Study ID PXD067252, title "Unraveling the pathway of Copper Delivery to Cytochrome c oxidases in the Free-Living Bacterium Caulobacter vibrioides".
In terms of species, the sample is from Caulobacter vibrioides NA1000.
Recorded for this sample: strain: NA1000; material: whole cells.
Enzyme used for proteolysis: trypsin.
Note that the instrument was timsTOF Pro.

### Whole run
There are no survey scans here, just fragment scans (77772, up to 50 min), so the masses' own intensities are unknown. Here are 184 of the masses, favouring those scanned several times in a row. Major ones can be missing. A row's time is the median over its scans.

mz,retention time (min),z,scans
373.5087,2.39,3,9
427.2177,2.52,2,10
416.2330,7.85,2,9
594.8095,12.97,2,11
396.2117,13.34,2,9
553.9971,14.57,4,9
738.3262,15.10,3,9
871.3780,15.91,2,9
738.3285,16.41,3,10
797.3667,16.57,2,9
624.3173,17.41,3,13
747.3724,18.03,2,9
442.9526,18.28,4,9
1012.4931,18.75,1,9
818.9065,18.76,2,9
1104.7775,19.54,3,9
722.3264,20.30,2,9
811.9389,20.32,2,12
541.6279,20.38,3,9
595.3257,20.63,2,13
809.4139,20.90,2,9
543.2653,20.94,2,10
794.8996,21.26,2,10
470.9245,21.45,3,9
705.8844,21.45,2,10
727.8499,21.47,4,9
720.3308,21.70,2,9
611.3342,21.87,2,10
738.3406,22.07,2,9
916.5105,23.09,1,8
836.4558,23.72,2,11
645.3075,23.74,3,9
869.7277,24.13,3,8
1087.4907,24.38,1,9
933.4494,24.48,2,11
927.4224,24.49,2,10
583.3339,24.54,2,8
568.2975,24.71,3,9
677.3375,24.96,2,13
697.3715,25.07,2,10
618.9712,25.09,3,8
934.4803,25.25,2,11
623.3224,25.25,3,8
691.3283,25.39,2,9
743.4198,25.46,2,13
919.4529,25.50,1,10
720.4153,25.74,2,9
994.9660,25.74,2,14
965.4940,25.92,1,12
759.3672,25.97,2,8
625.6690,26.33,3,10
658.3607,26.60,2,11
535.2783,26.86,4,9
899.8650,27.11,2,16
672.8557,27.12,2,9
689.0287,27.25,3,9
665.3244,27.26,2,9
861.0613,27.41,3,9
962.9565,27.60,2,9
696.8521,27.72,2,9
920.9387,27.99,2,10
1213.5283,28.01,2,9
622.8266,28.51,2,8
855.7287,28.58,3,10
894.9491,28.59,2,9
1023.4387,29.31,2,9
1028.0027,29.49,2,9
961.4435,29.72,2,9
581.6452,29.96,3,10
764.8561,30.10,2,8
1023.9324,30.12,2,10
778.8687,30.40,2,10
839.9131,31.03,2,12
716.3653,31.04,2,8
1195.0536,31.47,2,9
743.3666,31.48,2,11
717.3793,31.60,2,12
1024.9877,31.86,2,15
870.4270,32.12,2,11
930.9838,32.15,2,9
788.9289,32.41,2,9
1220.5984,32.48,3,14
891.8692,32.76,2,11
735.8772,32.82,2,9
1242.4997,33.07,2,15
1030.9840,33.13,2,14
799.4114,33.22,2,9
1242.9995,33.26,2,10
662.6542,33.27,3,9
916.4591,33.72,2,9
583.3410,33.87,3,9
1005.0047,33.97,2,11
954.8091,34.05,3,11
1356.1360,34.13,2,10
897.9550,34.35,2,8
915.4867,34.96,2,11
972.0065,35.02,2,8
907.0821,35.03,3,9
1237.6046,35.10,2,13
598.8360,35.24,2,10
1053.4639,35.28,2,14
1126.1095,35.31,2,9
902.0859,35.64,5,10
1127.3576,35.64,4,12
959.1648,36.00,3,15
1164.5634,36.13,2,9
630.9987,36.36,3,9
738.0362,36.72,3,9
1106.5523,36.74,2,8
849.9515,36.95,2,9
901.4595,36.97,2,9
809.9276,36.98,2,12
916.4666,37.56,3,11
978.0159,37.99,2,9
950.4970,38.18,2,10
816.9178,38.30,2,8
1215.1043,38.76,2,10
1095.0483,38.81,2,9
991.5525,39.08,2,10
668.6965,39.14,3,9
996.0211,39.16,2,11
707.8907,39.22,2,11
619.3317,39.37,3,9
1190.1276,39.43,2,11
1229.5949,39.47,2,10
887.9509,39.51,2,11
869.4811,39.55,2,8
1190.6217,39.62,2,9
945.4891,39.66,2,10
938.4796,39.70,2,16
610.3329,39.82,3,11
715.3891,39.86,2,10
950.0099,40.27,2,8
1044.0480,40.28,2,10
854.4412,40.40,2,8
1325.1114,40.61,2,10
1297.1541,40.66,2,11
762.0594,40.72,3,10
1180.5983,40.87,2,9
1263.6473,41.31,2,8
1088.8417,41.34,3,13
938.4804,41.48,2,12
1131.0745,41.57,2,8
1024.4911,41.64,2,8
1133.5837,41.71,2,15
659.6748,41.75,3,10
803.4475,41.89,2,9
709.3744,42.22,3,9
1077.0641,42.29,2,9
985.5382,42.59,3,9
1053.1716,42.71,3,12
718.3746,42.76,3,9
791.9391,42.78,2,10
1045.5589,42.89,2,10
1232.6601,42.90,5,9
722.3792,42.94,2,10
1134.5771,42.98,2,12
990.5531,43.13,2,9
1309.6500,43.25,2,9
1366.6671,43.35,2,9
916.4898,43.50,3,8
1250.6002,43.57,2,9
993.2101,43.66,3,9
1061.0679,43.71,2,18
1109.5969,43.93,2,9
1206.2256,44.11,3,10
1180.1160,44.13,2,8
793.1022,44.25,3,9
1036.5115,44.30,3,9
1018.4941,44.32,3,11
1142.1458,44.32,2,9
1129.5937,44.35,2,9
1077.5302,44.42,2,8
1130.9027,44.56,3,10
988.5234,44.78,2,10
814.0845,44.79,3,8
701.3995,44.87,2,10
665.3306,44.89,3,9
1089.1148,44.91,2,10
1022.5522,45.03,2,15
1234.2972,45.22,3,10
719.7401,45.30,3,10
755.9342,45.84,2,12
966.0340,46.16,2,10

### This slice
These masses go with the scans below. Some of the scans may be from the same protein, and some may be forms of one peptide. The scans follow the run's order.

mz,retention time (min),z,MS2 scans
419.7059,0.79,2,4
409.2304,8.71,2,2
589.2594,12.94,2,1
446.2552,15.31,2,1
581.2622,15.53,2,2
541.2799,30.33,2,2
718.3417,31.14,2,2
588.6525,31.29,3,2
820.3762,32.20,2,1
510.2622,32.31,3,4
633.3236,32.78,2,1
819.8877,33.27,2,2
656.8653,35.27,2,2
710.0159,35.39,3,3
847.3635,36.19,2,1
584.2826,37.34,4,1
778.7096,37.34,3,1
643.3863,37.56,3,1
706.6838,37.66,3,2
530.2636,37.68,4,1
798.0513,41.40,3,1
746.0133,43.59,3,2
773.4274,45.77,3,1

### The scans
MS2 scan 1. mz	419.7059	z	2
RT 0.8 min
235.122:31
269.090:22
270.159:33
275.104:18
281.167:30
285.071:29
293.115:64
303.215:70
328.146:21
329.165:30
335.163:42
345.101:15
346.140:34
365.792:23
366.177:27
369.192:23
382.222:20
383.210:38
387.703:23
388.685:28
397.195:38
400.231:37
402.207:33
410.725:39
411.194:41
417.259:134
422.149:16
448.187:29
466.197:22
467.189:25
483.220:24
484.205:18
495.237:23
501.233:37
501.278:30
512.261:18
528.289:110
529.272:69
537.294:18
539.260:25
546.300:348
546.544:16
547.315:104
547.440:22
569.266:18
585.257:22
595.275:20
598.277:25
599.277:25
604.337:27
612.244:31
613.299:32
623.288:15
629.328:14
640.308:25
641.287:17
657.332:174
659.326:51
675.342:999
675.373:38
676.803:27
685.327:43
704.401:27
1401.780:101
Call: no peptide assigned

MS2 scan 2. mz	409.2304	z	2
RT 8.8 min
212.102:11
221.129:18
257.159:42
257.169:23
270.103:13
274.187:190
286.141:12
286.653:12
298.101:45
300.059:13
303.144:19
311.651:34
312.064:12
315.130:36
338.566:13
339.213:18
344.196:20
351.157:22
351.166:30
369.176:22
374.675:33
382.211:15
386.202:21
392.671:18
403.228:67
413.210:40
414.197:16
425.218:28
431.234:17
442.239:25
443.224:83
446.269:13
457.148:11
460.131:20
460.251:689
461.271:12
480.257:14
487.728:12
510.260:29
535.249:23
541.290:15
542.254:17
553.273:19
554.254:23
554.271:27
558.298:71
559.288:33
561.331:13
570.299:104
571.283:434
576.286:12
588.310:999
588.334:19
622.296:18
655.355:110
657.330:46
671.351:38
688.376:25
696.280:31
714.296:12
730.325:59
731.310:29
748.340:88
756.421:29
Call: unknown

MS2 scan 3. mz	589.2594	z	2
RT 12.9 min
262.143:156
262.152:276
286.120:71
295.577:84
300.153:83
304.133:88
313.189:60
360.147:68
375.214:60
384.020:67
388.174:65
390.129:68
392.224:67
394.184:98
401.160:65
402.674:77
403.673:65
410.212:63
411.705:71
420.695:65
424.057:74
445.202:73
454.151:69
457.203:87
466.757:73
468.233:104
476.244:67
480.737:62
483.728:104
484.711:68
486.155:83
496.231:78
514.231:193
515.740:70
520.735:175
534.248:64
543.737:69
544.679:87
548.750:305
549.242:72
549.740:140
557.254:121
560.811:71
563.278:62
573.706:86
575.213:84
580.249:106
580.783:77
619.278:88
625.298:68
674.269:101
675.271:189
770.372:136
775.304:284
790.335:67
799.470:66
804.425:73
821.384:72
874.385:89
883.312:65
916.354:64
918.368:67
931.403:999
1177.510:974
Call: M[+15.9949]VGVTC[+57.0215]HDSR (confidence 99%)
Interpreted peaks: y2 at 262.152, y4 at 514.231, y5 at 674.269, y7 at 874.385, y8 at 931.403, y9^2 at 515.740, b3 at 304.133, b8 at 916.354, y3-17 at 360.147, y4-18 at 496.231, y8-18^2 at 457.203, b3-18 at 286.120, parent-18^2 at 580.249, parent at 1177.510

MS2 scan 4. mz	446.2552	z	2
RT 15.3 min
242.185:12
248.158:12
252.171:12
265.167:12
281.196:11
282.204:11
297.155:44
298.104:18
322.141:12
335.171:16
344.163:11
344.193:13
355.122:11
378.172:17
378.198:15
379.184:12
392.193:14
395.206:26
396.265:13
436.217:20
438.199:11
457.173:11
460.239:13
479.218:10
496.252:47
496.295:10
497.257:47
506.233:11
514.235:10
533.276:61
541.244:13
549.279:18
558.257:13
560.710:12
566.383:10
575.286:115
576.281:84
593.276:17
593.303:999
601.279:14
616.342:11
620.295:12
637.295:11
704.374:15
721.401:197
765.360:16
Call: GIKPTYGR (confidence 95%)
Interpreted peaks: y3 at 395.206, y4 at 496.252, y5 at 593.303, y5^2 at 297.155, y6 at 721.401, b4 at 396.265, y3-17 at 378.172, y4-17 at 479.218, y5-18 at 575.286, y5-17 at 576.281, y6-17 at 704.374, b3-18 at 281.196, int IK at 242.185, int TYG at 322.141

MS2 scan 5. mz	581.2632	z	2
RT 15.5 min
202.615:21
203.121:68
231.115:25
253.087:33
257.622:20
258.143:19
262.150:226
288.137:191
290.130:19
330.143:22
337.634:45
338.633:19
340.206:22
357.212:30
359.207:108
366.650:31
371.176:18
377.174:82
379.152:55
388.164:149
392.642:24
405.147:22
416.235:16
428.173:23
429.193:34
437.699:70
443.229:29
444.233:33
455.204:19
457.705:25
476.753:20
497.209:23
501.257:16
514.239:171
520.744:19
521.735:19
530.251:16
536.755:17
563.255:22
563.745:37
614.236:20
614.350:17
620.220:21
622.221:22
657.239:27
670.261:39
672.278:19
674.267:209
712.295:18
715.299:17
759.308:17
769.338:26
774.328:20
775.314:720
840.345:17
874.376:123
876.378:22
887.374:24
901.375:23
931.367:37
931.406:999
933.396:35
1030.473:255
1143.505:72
Against scan 3, the neutral mass is about 15.99 Da lighter. Shared peaks include scan 3's y2, y4, y5, y7 and y8. Moved by the same mass: scan 3's b3 to 288.137.
Call: MVGVTC[+57.0215]HDSR (confidence 99%)
Interpreted peaks: y2 at 262.150, y3 at 377.174, y4 at 514.239, y5 at 674.267, y5^2 at 337.634, y6 at 775.314, y6^2 at 388.164, y7 at 874.376, y7^2 at 437.699, y8 at 931.406, y9 at 1030.473, b2 at 231.115, b3 at 288.137, y4-17 at 497.209, y5-17 at 657.239, y6-18^2 at 379.152, a2 at 203.121, int GVT at 258.143, int VGVT at 357.212

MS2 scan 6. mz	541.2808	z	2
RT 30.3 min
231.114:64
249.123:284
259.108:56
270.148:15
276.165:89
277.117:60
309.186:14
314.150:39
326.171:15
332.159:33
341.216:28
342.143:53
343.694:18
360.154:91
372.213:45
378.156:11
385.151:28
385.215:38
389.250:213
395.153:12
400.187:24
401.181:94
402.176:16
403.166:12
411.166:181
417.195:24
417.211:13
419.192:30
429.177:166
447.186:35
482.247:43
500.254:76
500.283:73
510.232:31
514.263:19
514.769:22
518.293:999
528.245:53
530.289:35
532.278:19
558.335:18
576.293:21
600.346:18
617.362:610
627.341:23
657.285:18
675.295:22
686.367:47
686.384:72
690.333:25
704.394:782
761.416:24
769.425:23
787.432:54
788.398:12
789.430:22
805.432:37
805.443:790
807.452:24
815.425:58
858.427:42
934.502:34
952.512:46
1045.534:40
Call: EFTSVELTR (confidence 99%)
Interpreted peaks: y2 at 276.165, y3 at 389.250, y4 at 518.293, y5 at 617.362, y5^2 at 309.186, y6 at 704.394, y7 at 805.443, y8 at 952.512, b2 at 277.117, y4-18 at 500.283, y6-18 at 686.384, y6-18^2 at 343.694, y7-18 at 787.432, y8-18 at 934.502, b2-18 at 259.108, b3-18 at 360.154, b4-18 at 447.186, b6-18 at 675.295, a2 at 249.123, parent-18^2 at 532.278, int TSVE at 417.195

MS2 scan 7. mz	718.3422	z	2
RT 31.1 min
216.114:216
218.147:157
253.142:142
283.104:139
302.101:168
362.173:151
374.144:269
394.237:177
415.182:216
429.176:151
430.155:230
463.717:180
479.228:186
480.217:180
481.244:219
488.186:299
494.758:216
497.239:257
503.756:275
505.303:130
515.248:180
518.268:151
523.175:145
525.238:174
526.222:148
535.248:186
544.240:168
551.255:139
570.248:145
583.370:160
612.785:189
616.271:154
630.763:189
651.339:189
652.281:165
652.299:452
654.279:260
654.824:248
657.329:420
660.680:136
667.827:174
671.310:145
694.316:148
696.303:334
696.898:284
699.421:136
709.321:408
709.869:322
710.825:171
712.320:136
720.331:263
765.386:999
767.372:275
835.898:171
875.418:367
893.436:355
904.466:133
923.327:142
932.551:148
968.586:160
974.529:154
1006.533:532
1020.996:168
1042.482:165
Call: unidentified

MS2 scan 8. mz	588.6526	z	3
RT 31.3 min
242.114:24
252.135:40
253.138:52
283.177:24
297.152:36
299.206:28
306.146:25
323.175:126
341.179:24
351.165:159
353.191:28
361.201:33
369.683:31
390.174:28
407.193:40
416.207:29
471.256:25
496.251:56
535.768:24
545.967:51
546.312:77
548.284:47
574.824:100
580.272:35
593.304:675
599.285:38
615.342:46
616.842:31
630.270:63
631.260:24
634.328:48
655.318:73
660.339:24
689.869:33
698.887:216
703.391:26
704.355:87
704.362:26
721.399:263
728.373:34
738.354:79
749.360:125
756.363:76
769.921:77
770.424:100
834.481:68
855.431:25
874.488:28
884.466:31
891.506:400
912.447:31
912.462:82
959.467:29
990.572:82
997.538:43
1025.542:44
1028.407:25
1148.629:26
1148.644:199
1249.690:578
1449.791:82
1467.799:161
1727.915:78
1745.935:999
Relative to scan 4, this peptide measures about 872.44 Da heavier. Recurring here: scan 4's y4, y5 and y6.
Call: QPAAFTGTVGIKPTYGR (confidence 99%)
Interpreted peaks: y4 at 496.251, y5 at 593.304, y6 at 721.399, y6^2 at 361.201, y7 at 834.481, y8 at 891.506, y9 at 990.572, y10^2 at 546.312, y11 at 1148.644, y11^2 at 574.824, y12 at 1249.690, y13^2 at 698.887, y14 at 1467.799, y15^2 at 769.921, y16^3 at 545.967, b3 at 297.152, y6-18 at 703.391, y8-17 at 874.488, y12-17^2 at 616.842, y13-18^2 at 689.869, y14-18 at 1449.791, b4-17 at 351.165, b6-17 at 599.285, b7-18 at 655.318, b8-18 at 756.363, b9-18 at 855.431, b10-18 at 912.462, b11-18 at 1025.542, int GIK at 299.206, int FTG at 306.146, int FTGT at 407.193, y15^2 M+1 at 770.424

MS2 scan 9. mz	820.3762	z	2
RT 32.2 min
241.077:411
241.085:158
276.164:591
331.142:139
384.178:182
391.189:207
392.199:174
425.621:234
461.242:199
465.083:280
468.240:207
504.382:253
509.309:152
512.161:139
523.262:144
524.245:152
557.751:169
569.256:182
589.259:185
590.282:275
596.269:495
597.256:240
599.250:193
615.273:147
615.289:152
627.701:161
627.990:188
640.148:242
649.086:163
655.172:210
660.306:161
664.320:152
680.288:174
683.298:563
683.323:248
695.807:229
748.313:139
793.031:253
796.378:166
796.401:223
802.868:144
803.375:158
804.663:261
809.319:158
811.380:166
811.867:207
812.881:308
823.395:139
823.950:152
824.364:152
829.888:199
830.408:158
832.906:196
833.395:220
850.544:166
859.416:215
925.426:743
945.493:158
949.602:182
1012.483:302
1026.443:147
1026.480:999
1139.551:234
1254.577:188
Call: EEGANLTEIYEN[+0.9840]TR (confidence 99%)
Interpreted peaks: y2 at 276.164, y3 at 391.189, y5 at 683.298, y6 at 796.378, y7 at 925.426, y8 at 1026.480, y9 at 1139.551, b2-18 at 241.085, b6-18 at 596.269, b6-17 at 597.256, parent-18^2 at 811.380, parent-17^2 at 811.867

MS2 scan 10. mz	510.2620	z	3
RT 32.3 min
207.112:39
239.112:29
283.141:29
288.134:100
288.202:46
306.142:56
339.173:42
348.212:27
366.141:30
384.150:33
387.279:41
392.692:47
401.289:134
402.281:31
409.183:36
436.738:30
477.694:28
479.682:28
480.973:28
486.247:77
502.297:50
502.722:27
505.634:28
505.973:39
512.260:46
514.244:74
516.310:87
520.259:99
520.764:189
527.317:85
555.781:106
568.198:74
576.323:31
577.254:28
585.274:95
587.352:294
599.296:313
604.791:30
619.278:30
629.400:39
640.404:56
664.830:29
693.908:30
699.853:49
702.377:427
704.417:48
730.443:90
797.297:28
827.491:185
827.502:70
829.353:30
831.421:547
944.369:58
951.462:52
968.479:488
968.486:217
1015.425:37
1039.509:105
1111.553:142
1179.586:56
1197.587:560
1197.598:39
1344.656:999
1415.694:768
Call: IAFSAAHEDADIIR (confidence 99%)
Interpreted peaks: y2 at 288.202, y3 at 401.289, y4 at 516.310, y5 at 587.352, y6 at 702.377, y7 at 831.421, y8 at 968.479, y9 at 1039.509, y9^2 at 520.259, y10^2 at 555.781, y11 at 1197.587, y11^2 at 599.296, y12 at 1344.656, y13 at 1415.694, y8-17 at 951.462, y11-18 at 1179.586, int AFS-18 at 288.134, int AFS at 306.142, int AAHE at 409.183

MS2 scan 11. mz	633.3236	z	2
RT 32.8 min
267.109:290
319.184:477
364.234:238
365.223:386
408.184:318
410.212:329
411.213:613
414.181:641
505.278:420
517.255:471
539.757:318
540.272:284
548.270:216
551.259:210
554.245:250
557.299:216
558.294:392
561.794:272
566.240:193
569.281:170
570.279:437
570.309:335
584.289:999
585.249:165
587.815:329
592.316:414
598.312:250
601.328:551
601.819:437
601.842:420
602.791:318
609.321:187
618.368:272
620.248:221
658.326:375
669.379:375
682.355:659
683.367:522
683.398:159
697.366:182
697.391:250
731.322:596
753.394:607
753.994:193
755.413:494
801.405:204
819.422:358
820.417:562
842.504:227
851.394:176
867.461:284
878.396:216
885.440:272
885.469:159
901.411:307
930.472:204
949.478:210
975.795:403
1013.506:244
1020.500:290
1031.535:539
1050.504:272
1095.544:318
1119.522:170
Call: AVFEHLGM[+15.9949]FAK (confidence 99%)
Interpreted peaks: y3 at 365.223, y5 at 569.281, y6 at 682.355, y7 at 819.422, y7^2 at 410.212, y9 at 1095.544, y9^2 at 548.270, b5 at 584.289, b6 at 697.366, b8 at 901.411, b10 at 1119.522, y5-64 at 505.278, y9-64 at 1031.535, y9-17^2 at 539.757, b10-18^2 at 551.259, a6 at 669.379, parent-64^2 at 601.328, int FEH at 414.181

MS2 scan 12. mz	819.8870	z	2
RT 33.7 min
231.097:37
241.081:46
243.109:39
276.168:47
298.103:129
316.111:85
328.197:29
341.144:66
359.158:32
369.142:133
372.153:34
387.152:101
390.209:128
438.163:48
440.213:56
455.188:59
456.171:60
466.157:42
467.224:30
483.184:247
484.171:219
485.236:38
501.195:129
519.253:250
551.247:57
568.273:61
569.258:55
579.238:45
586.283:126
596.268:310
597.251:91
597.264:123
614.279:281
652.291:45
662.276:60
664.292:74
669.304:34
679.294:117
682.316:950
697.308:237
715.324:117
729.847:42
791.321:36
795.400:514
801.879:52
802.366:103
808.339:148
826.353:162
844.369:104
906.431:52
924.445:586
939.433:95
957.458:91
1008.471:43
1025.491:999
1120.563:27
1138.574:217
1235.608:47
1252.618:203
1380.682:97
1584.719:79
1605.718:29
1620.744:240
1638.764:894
Relative to scan 9, this peptide measures about 0.98 Da lighter. The peaks in common include scan 9's y2. Moved by the same mass: that scan's y3 to 390.209, y5 to 682.316, y6 to 795.400, y7 to 924.445, y8 to 1025.491.
Call: EEGANLTEIYENTR (confidence 99%)
Interpreted peaks: y2 at 276.168, y3 at 390.209, y4 at 519.253, y5 at 682.316, y6 at 795.400, y7 at 924.445, y8 at 1025.491, y9 at 1138.574, y10 at 1252.618, y12 at 1380.682, b3 at 316.111, b4 at 387.152, b5 at 501.195, b6 at 614.279, b7 at 715.324, b8 at 844.369, b9 at 957.458, y7-18 at 906.431, y8-17 at 1008.471, y9-18 at 1120.563, b2-18 at 241.081, b3-18 at 298.103, b4-18 at 369.142, b5-18 at 483.184, b5-17 at 484.171, b6-18 at 596.268, b6-17 at 597.251, b8-18 at 826.353, a2 at 231.097, a4 at 359.158, a6 at 586.283, parent at 1638.764, int GAN at 243.109, int EGAN at 372.153

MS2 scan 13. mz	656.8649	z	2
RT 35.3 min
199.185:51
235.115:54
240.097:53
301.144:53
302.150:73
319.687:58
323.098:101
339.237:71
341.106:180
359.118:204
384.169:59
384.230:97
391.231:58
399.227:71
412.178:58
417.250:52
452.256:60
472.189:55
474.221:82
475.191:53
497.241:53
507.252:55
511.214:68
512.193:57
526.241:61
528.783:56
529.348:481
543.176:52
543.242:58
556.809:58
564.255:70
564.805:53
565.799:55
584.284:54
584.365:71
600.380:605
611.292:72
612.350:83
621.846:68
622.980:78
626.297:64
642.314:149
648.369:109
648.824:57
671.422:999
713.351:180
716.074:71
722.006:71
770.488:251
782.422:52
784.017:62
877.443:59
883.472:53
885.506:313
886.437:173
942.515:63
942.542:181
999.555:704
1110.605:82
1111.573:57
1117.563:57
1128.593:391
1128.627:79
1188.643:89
Call: ALEGGDVAALQIR (confidence 99%)
Interpreted peaks: y4 at 529.348, y5 at 600.380, y6 at 671.422, y7 at 770.488, y8 at 885.506, y9 at 942.542, y10 at 999.555, y11 at 1128.593, y11^2 at 564.805, b6 at 543.242, b7 at 642.314, b8 at 713.351, y3-17 at 399.227, y11-18 at 1110.605, y11-17 at 1111.573, y12-18^2 at 612.350, int EGGD at 359.118

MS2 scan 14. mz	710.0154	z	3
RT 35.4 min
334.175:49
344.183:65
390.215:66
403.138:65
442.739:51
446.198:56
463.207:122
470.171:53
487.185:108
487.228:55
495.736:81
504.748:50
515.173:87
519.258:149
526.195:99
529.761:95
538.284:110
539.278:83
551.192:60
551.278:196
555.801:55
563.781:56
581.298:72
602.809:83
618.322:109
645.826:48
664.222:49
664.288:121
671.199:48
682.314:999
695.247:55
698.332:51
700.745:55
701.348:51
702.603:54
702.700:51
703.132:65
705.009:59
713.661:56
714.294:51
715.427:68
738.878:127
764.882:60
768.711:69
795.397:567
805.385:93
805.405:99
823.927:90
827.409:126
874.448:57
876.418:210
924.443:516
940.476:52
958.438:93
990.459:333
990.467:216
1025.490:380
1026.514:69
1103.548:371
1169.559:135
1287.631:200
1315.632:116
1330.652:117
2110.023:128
Relative to scan 12, this peptide measures about 489.26 Da heavier. Recurring here: scan 12's y3, y4, y5, y6, y7 and y8. Shifted by that mass: that scan's b3 to 805.385 (b7 here), b4 to 876.418 (b8 here), b5 to 990.467 (b9 here), b6 to 1103.548 (b10 here).
Call: YGLREEGANLTEIYENTR (confidence 99%)
Interpreted peaks: y3 at 390.215, y4 at 519.258, y5 at 682.314, y6 at 795.397, y7 at 924.443, y8 at 1025.490, b3 at 334.175, b7 at 805.385, b8 at 876.418, b9 at 990.467, b9^2 at 495.736, b10 at 1103.548, b11^2 at 602.809, b14^2 at 805.405, b9-17^2 at 487.228, b12-18 at 1315.632, int LTE at 344.183

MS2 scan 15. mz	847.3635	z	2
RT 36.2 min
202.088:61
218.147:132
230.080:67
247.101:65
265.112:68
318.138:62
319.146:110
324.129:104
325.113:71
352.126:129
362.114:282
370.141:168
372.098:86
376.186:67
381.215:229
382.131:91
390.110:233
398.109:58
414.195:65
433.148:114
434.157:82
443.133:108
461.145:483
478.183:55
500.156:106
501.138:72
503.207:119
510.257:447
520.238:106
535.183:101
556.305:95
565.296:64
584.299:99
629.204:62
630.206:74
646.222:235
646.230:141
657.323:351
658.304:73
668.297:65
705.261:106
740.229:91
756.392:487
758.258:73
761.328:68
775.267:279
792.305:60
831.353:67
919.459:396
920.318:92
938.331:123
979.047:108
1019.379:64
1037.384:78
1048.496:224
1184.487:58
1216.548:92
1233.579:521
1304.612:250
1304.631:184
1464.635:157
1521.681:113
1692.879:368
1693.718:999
Call: no peptide assigned

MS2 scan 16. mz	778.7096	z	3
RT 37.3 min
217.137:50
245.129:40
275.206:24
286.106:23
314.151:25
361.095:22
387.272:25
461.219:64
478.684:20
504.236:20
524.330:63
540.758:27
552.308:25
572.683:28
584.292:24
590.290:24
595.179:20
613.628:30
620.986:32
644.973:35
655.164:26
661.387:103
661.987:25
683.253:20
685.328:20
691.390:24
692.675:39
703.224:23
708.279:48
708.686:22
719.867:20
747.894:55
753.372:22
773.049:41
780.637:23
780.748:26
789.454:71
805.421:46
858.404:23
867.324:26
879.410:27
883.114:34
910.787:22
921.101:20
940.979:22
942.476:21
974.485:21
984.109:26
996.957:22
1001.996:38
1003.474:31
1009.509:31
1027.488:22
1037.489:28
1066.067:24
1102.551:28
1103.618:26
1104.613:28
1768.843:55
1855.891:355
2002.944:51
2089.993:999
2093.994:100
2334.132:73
Call: MISFSC[+57.0215]NDYLNLSQHHLVR (confidence 99%)
Interpreted peaks: y3 at 387.272, y4 at 524.330, y5 at 661.387, y6 at 789.454, y9 at 1103.618, y9^2 at 552.308, y12^2 at 747.894, y14 at 1768.843, y15 at 1855.891, y16 at 2002.944, y16^2 at 1001.996, y17 at 2089.993, b2 at 245.129, b3-18 at 314.151, b4-18 at 461.219, b6-18 at 708.279, a2 at 217.137, y9 M+1 at 1104.613

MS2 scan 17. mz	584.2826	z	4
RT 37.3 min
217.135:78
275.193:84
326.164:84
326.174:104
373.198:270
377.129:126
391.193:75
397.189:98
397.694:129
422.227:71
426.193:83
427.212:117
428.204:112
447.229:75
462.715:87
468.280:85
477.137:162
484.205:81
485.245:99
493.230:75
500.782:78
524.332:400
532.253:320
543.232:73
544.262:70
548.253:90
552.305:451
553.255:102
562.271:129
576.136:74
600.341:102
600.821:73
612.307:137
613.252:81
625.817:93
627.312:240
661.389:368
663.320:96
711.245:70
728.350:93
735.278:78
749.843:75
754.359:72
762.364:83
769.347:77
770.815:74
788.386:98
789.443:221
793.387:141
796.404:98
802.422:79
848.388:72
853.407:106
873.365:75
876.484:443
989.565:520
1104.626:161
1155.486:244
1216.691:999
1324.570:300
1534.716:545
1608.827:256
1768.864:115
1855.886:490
Same neutral mass as scan 16, in a different charge state and at about the same time. The peaks in common include that scan's y4, y5, y6, y9^2, y14 and y15.
Call: MISFSC[+57.0215]NDYLNLSQHHLVR (confidence 99%)
Interpreted peaks: y4 at 524.332, y5 at 661.389, y6 at 789.443, y7 at 876.484, y8 at 989.565, y9^2 at 552.305, y10 at 1216.691, y13 at 1608.827, y14 at 1768.864, y15 at 1855.886, y10-17^2 at 600.341, y13-17^2 at 796.404, b5-18 at 548.253, a2 at 217.135, int SC[+57.0215]ND at 477.137

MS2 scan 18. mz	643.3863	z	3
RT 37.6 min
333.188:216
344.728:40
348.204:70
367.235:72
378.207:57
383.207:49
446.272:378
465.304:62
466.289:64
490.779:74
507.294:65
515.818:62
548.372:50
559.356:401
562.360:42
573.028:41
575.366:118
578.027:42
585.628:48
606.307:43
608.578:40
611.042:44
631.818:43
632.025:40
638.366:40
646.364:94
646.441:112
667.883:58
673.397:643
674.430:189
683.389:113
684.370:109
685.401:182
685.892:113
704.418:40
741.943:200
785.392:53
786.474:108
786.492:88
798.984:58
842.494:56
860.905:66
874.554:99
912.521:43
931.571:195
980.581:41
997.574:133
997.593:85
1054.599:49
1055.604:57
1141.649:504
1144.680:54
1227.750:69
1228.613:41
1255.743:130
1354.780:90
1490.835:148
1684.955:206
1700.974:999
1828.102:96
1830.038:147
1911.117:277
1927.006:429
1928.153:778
Call: VKPIHVLSGPNLNLLGTR (confidence 99%)
Interpreted peaks: y3 at 333.188, y4 at 446.272, y5 at 559.356, y6 at 673.397, y7 at 786.492, y9 at 997.574, y10 at 1054.599, y14 at 1490.835, y16 at 1700.974, b5 at 575.366, b6 at 674.430, b8 at 874.554, b9 at 931.571, b9^2 at 466.289, b12 at 1255.743, b13^2 at 685.401, b14^2 at 741.943, y9-17^2 at 490.779, a6 at 646.441, a12 at 1227.750, parent at 1928.153, int PIH at 348.204, y10 M+1 at 1055.604

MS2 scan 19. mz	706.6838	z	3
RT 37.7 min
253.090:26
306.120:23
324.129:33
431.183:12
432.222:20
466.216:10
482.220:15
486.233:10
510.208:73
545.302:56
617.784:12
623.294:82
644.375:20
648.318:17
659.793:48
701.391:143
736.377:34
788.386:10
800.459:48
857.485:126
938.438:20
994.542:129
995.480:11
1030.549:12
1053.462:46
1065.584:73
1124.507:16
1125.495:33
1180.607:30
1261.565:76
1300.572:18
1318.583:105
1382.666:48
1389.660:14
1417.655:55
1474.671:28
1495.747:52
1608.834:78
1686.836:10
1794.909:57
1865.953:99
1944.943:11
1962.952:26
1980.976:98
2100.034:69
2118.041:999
Call: HDAWLLSDDAHGVGVLAEGR (confidence 99%)
Interpreted peaks: y4 at 432.222, y5 at 545.302, y6 at 644.375, y7 at 701.391, y8 at 800.459, y9 at 857.485, y10 at 994.542, y11 at 1065.584, y12 at 1180.607, y13^2 at 648.318, y14 at 1382.666, y15 at 1495.747, y16 at 1608.834, y17 at 1794.909, y18 at 1865.953, y19 at 1980.976, b2 at 253.090, b3 at 324.129, b4 at 510.208, b5 at 623.294, b6 at 736.377, b8 at 938.438, b9 at 1053.462, b10 at 1124.507, b11 at 1261.565, b12 at 1318.583, b12^2 at 659.793, b13 at 1417.655, b14 at 1474.671, b16 at 1686.836, y19-18 at 1962.952, b3-18 at 306.120, b12-18 at 1300.572, a13 at 1389.660, parent at 2118.041, int DAWL at 486.233

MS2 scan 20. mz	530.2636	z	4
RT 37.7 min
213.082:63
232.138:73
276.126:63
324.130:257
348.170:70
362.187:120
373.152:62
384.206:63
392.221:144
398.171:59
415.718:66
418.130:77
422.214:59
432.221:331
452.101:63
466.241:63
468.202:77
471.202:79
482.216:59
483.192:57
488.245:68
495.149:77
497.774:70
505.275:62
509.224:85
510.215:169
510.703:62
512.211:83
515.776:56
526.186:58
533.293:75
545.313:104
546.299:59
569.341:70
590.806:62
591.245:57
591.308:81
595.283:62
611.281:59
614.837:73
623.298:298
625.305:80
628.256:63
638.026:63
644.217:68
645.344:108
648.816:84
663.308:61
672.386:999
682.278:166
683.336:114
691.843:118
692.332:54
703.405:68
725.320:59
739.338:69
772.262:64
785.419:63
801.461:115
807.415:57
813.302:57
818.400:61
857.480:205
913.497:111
The same neutral mass as scan 19, at another charge and at about the same time. Shared peaks include that scan's b3, b4, b5, y4, y5 and y9.
Call: HDAWLLSDDAHGVGVLAEGR (confidence 99%)
Interpreted peaks: y2 at 232.138, y4 at 432.221, y5 at 545.313, y9 at 857.480, y10^2 at 497.774, y11^2 at 533.293, y12^2 at 590.806, y14^2 at 691.843, b3 at 324.130, b4 at 510.215, b5 at 623.298, y8-17^2 at 392.221, y14-17^2 at 683.336, a4 at 482.216, int DAW at 373.152, y12^2 M+1 at 591.308

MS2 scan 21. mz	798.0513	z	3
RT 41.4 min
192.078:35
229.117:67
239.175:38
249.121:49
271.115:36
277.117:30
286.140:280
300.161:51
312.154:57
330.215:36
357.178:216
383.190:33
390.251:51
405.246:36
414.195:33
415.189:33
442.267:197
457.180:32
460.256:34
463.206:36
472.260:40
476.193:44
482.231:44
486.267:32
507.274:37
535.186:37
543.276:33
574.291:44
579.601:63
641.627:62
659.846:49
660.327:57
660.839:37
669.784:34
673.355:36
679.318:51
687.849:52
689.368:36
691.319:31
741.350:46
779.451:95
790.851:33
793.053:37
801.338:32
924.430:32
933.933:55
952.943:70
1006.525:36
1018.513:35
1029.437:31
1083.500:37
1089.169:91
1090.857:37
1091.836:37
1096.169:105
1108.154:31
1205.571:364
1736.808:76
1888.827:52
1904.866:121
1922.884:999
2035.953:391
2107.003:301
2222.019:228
Call: GLDAIGETMMHGGDIDLFESKR (confidence 90%)
Interpreted peaks: y3 at 390.251, y6 at 779.451, y15 at 1736.808, y17 at 1922.884, y18 at 2035.953, y19 at 2107.003, y20 at 2222.019, y20^3 at 741.350, b3 at 286.140, b4 at 357.178, y16-18^2 at 924.430, y17-18 at 1904.866, y17-18^2 at 952.943, int LD at 229.117, int FE at 277.117

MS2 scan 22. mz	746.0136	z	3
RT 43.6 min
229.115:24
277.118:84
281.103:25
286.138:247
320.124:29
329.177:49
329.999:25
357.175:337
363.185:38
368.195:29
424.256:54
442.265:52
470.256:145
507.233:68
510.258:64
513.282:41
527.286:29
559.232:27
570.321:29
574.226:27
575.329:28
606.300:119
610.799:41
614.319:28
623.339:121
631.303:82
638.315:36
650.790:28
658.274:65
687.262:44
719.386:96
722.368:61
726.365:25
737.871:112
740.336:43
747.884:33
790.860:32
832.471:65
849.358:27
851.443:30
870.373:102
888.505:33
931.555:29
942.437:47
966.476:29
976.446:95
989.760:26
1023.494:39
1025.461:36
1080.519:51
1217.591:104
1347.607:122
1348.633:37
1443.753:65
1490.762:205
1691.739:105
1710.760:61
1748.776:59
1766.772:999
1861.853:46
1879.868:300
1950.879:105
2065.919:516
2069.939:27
Against scan 21, the neutral mass is about 156.11 Da lighter. Shared peaks include that scan's b3 and b4. Moved by the same mass: that scan's y6 to 623.339 (y5 here), y17 to 1766.772 (y16 here), y18 to 1879.868 (y17 here), y19 to 1950.879 (y18 here), y20 to 2065.919 (y19 here).
Call: GLDAIGETMMHGGDIDLFESK (confidence 99%)
Interpreted peaks: y3 at 363.185, y4 at 510.258, y5 at 623.339, y7 at 851.443, y8 at 966.476, y9 at 1023.494, y10 at 1080.519, y11 at 1217.591, y12 at 1348.633, y13^2 at 740.336, y14^2 at 790.860, y16 at 1766.772, y17 at 1879.868, y18 at 1950.879, y19 at 2065.919, b3 at 286.138, b4 at 357.175, b5 at 470.256, b6 at 527.286, y15-18 at 1691.739, y16-18 at 1748.776, y17-18 at 1861.853, b7-18 at 638.315, a5 at 442.265, int FE at 277.118

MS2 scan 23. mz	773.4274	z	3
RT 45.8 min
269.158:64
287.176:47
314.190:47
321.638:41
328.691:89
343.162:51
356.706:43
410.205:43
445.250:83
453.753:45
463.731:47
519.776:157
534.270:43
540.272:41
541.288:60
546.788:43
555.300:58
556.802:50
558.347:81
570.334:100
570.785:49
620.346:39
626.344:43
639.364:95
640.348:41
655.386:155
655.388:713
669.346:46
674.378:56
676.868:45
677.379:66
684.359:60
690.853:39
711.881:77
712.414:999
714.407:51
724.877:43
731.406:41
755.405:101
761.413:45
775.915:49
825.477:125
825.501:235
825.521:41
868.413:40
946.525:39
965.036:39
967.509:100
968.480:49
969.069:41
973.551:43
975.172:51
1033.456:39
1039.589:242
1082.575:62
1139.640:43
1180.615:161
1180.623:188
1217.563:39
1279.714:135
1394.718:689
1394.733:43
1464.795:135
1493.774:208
Call: LKDAPDDLVAAAVDVLGPIAQAR (confidence 90%)
Interpreted peaks: y4 at 445.250, y6 at 655.388, y7 at 712.414, y7^2 at 356.706, y8 at 825.501, y10 at 1039.589, b9 at 967.509, b10^2 at 519.776, b11^2 at 555.300, b12 at 1180.623, b13^2 at 640.348, b14 at 1394.718, b15 at 1493.774, b11-17^2 at 546.788

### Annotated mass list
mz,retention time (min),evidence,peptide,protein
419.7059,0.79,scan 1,unknown,-
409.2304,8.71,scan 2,unknown,-
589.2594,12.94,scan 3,M[+15.9949]VGVTC[+57.0215]HDSR,thiE
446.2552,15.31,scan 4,GIKPTYGR,gatA
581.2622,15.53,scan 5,MVGVTC[+57.0215]HDSR,thiE
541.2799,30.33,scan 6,EFTSVELTR,gatA
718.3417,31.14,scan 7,unknown,-
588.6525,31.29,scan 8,QPAAFTGTVGIKPTYGR,gatA
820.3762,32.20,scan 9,EEGANLTEIYEN[+0.9840]TR,gatA
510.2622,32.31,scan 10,IAFSAAHEDADIIR,bioF
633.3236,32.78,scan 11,AVFEHLGM[+15.9949]FAK,TetR-family transcriptional regulator (A0A0H3CA16)
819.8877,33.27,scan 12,EEGANLTEIYENTR,gatA
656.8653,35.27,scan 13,ALEGGDVAALQIR,thiE
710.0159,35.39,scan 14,YGLREEGANLTEIYENTR,gatA
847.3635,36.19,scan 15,unknown,-
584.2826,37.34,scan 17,MISFSC[+57.0215]NDYLNLSQHHLVR,bioF
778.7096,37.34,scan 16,MISFSC[+57.0215]NDYLNLSQHHLVR,bioF
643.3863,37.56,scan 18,VKPIHVLSGPNLNLLGTR,aroQ
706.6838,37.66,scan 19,HDAWLLSDDAHGVGVLAEGR,bioF
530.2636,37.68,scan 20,HDAWLLSDDAHGVGVLAEGR,bioF
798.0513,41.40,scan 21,GLDAIGETMMHGGDIDLFESKR,leuD
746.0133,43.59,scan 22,GLDAIGETMMHGGDIDLFESK,leuD
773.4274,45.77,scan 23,LKDAPDDLVAAAVDVLGPIAQAR,thiE

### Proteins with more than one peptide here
- Scans 3, 5, 13 and 23: 3 peptides of Thiamine-phosphate synthase (thiE, A0A0H3CD41). These scans cover residues 28-63 and 104-113 of its 214 residues.
- Scans 4, 6, 8, 9, 12 and 14: 5 peptides of Glutamyl-tRNA(Gln) amidotransferase subunit A (gatA, B8GZJ5). These scans cover residues 19-27, 184-200 and 332-349 of its 489 residues.
- Scans 10, 16, 17, 19 and 20: 3 peptides of Putative 8-amino-7-oxononanoate synthase (bioF, B8GVE2). These scans cover residues 42-60, 200-219 and 358-371 of its 384 residues.
- Scans 21 and 22: 2 peptides of 3-isopropylmalate dehydratase small subunit (leuD, B8GY65). These scans cover residues 172-193 of its 202 residues.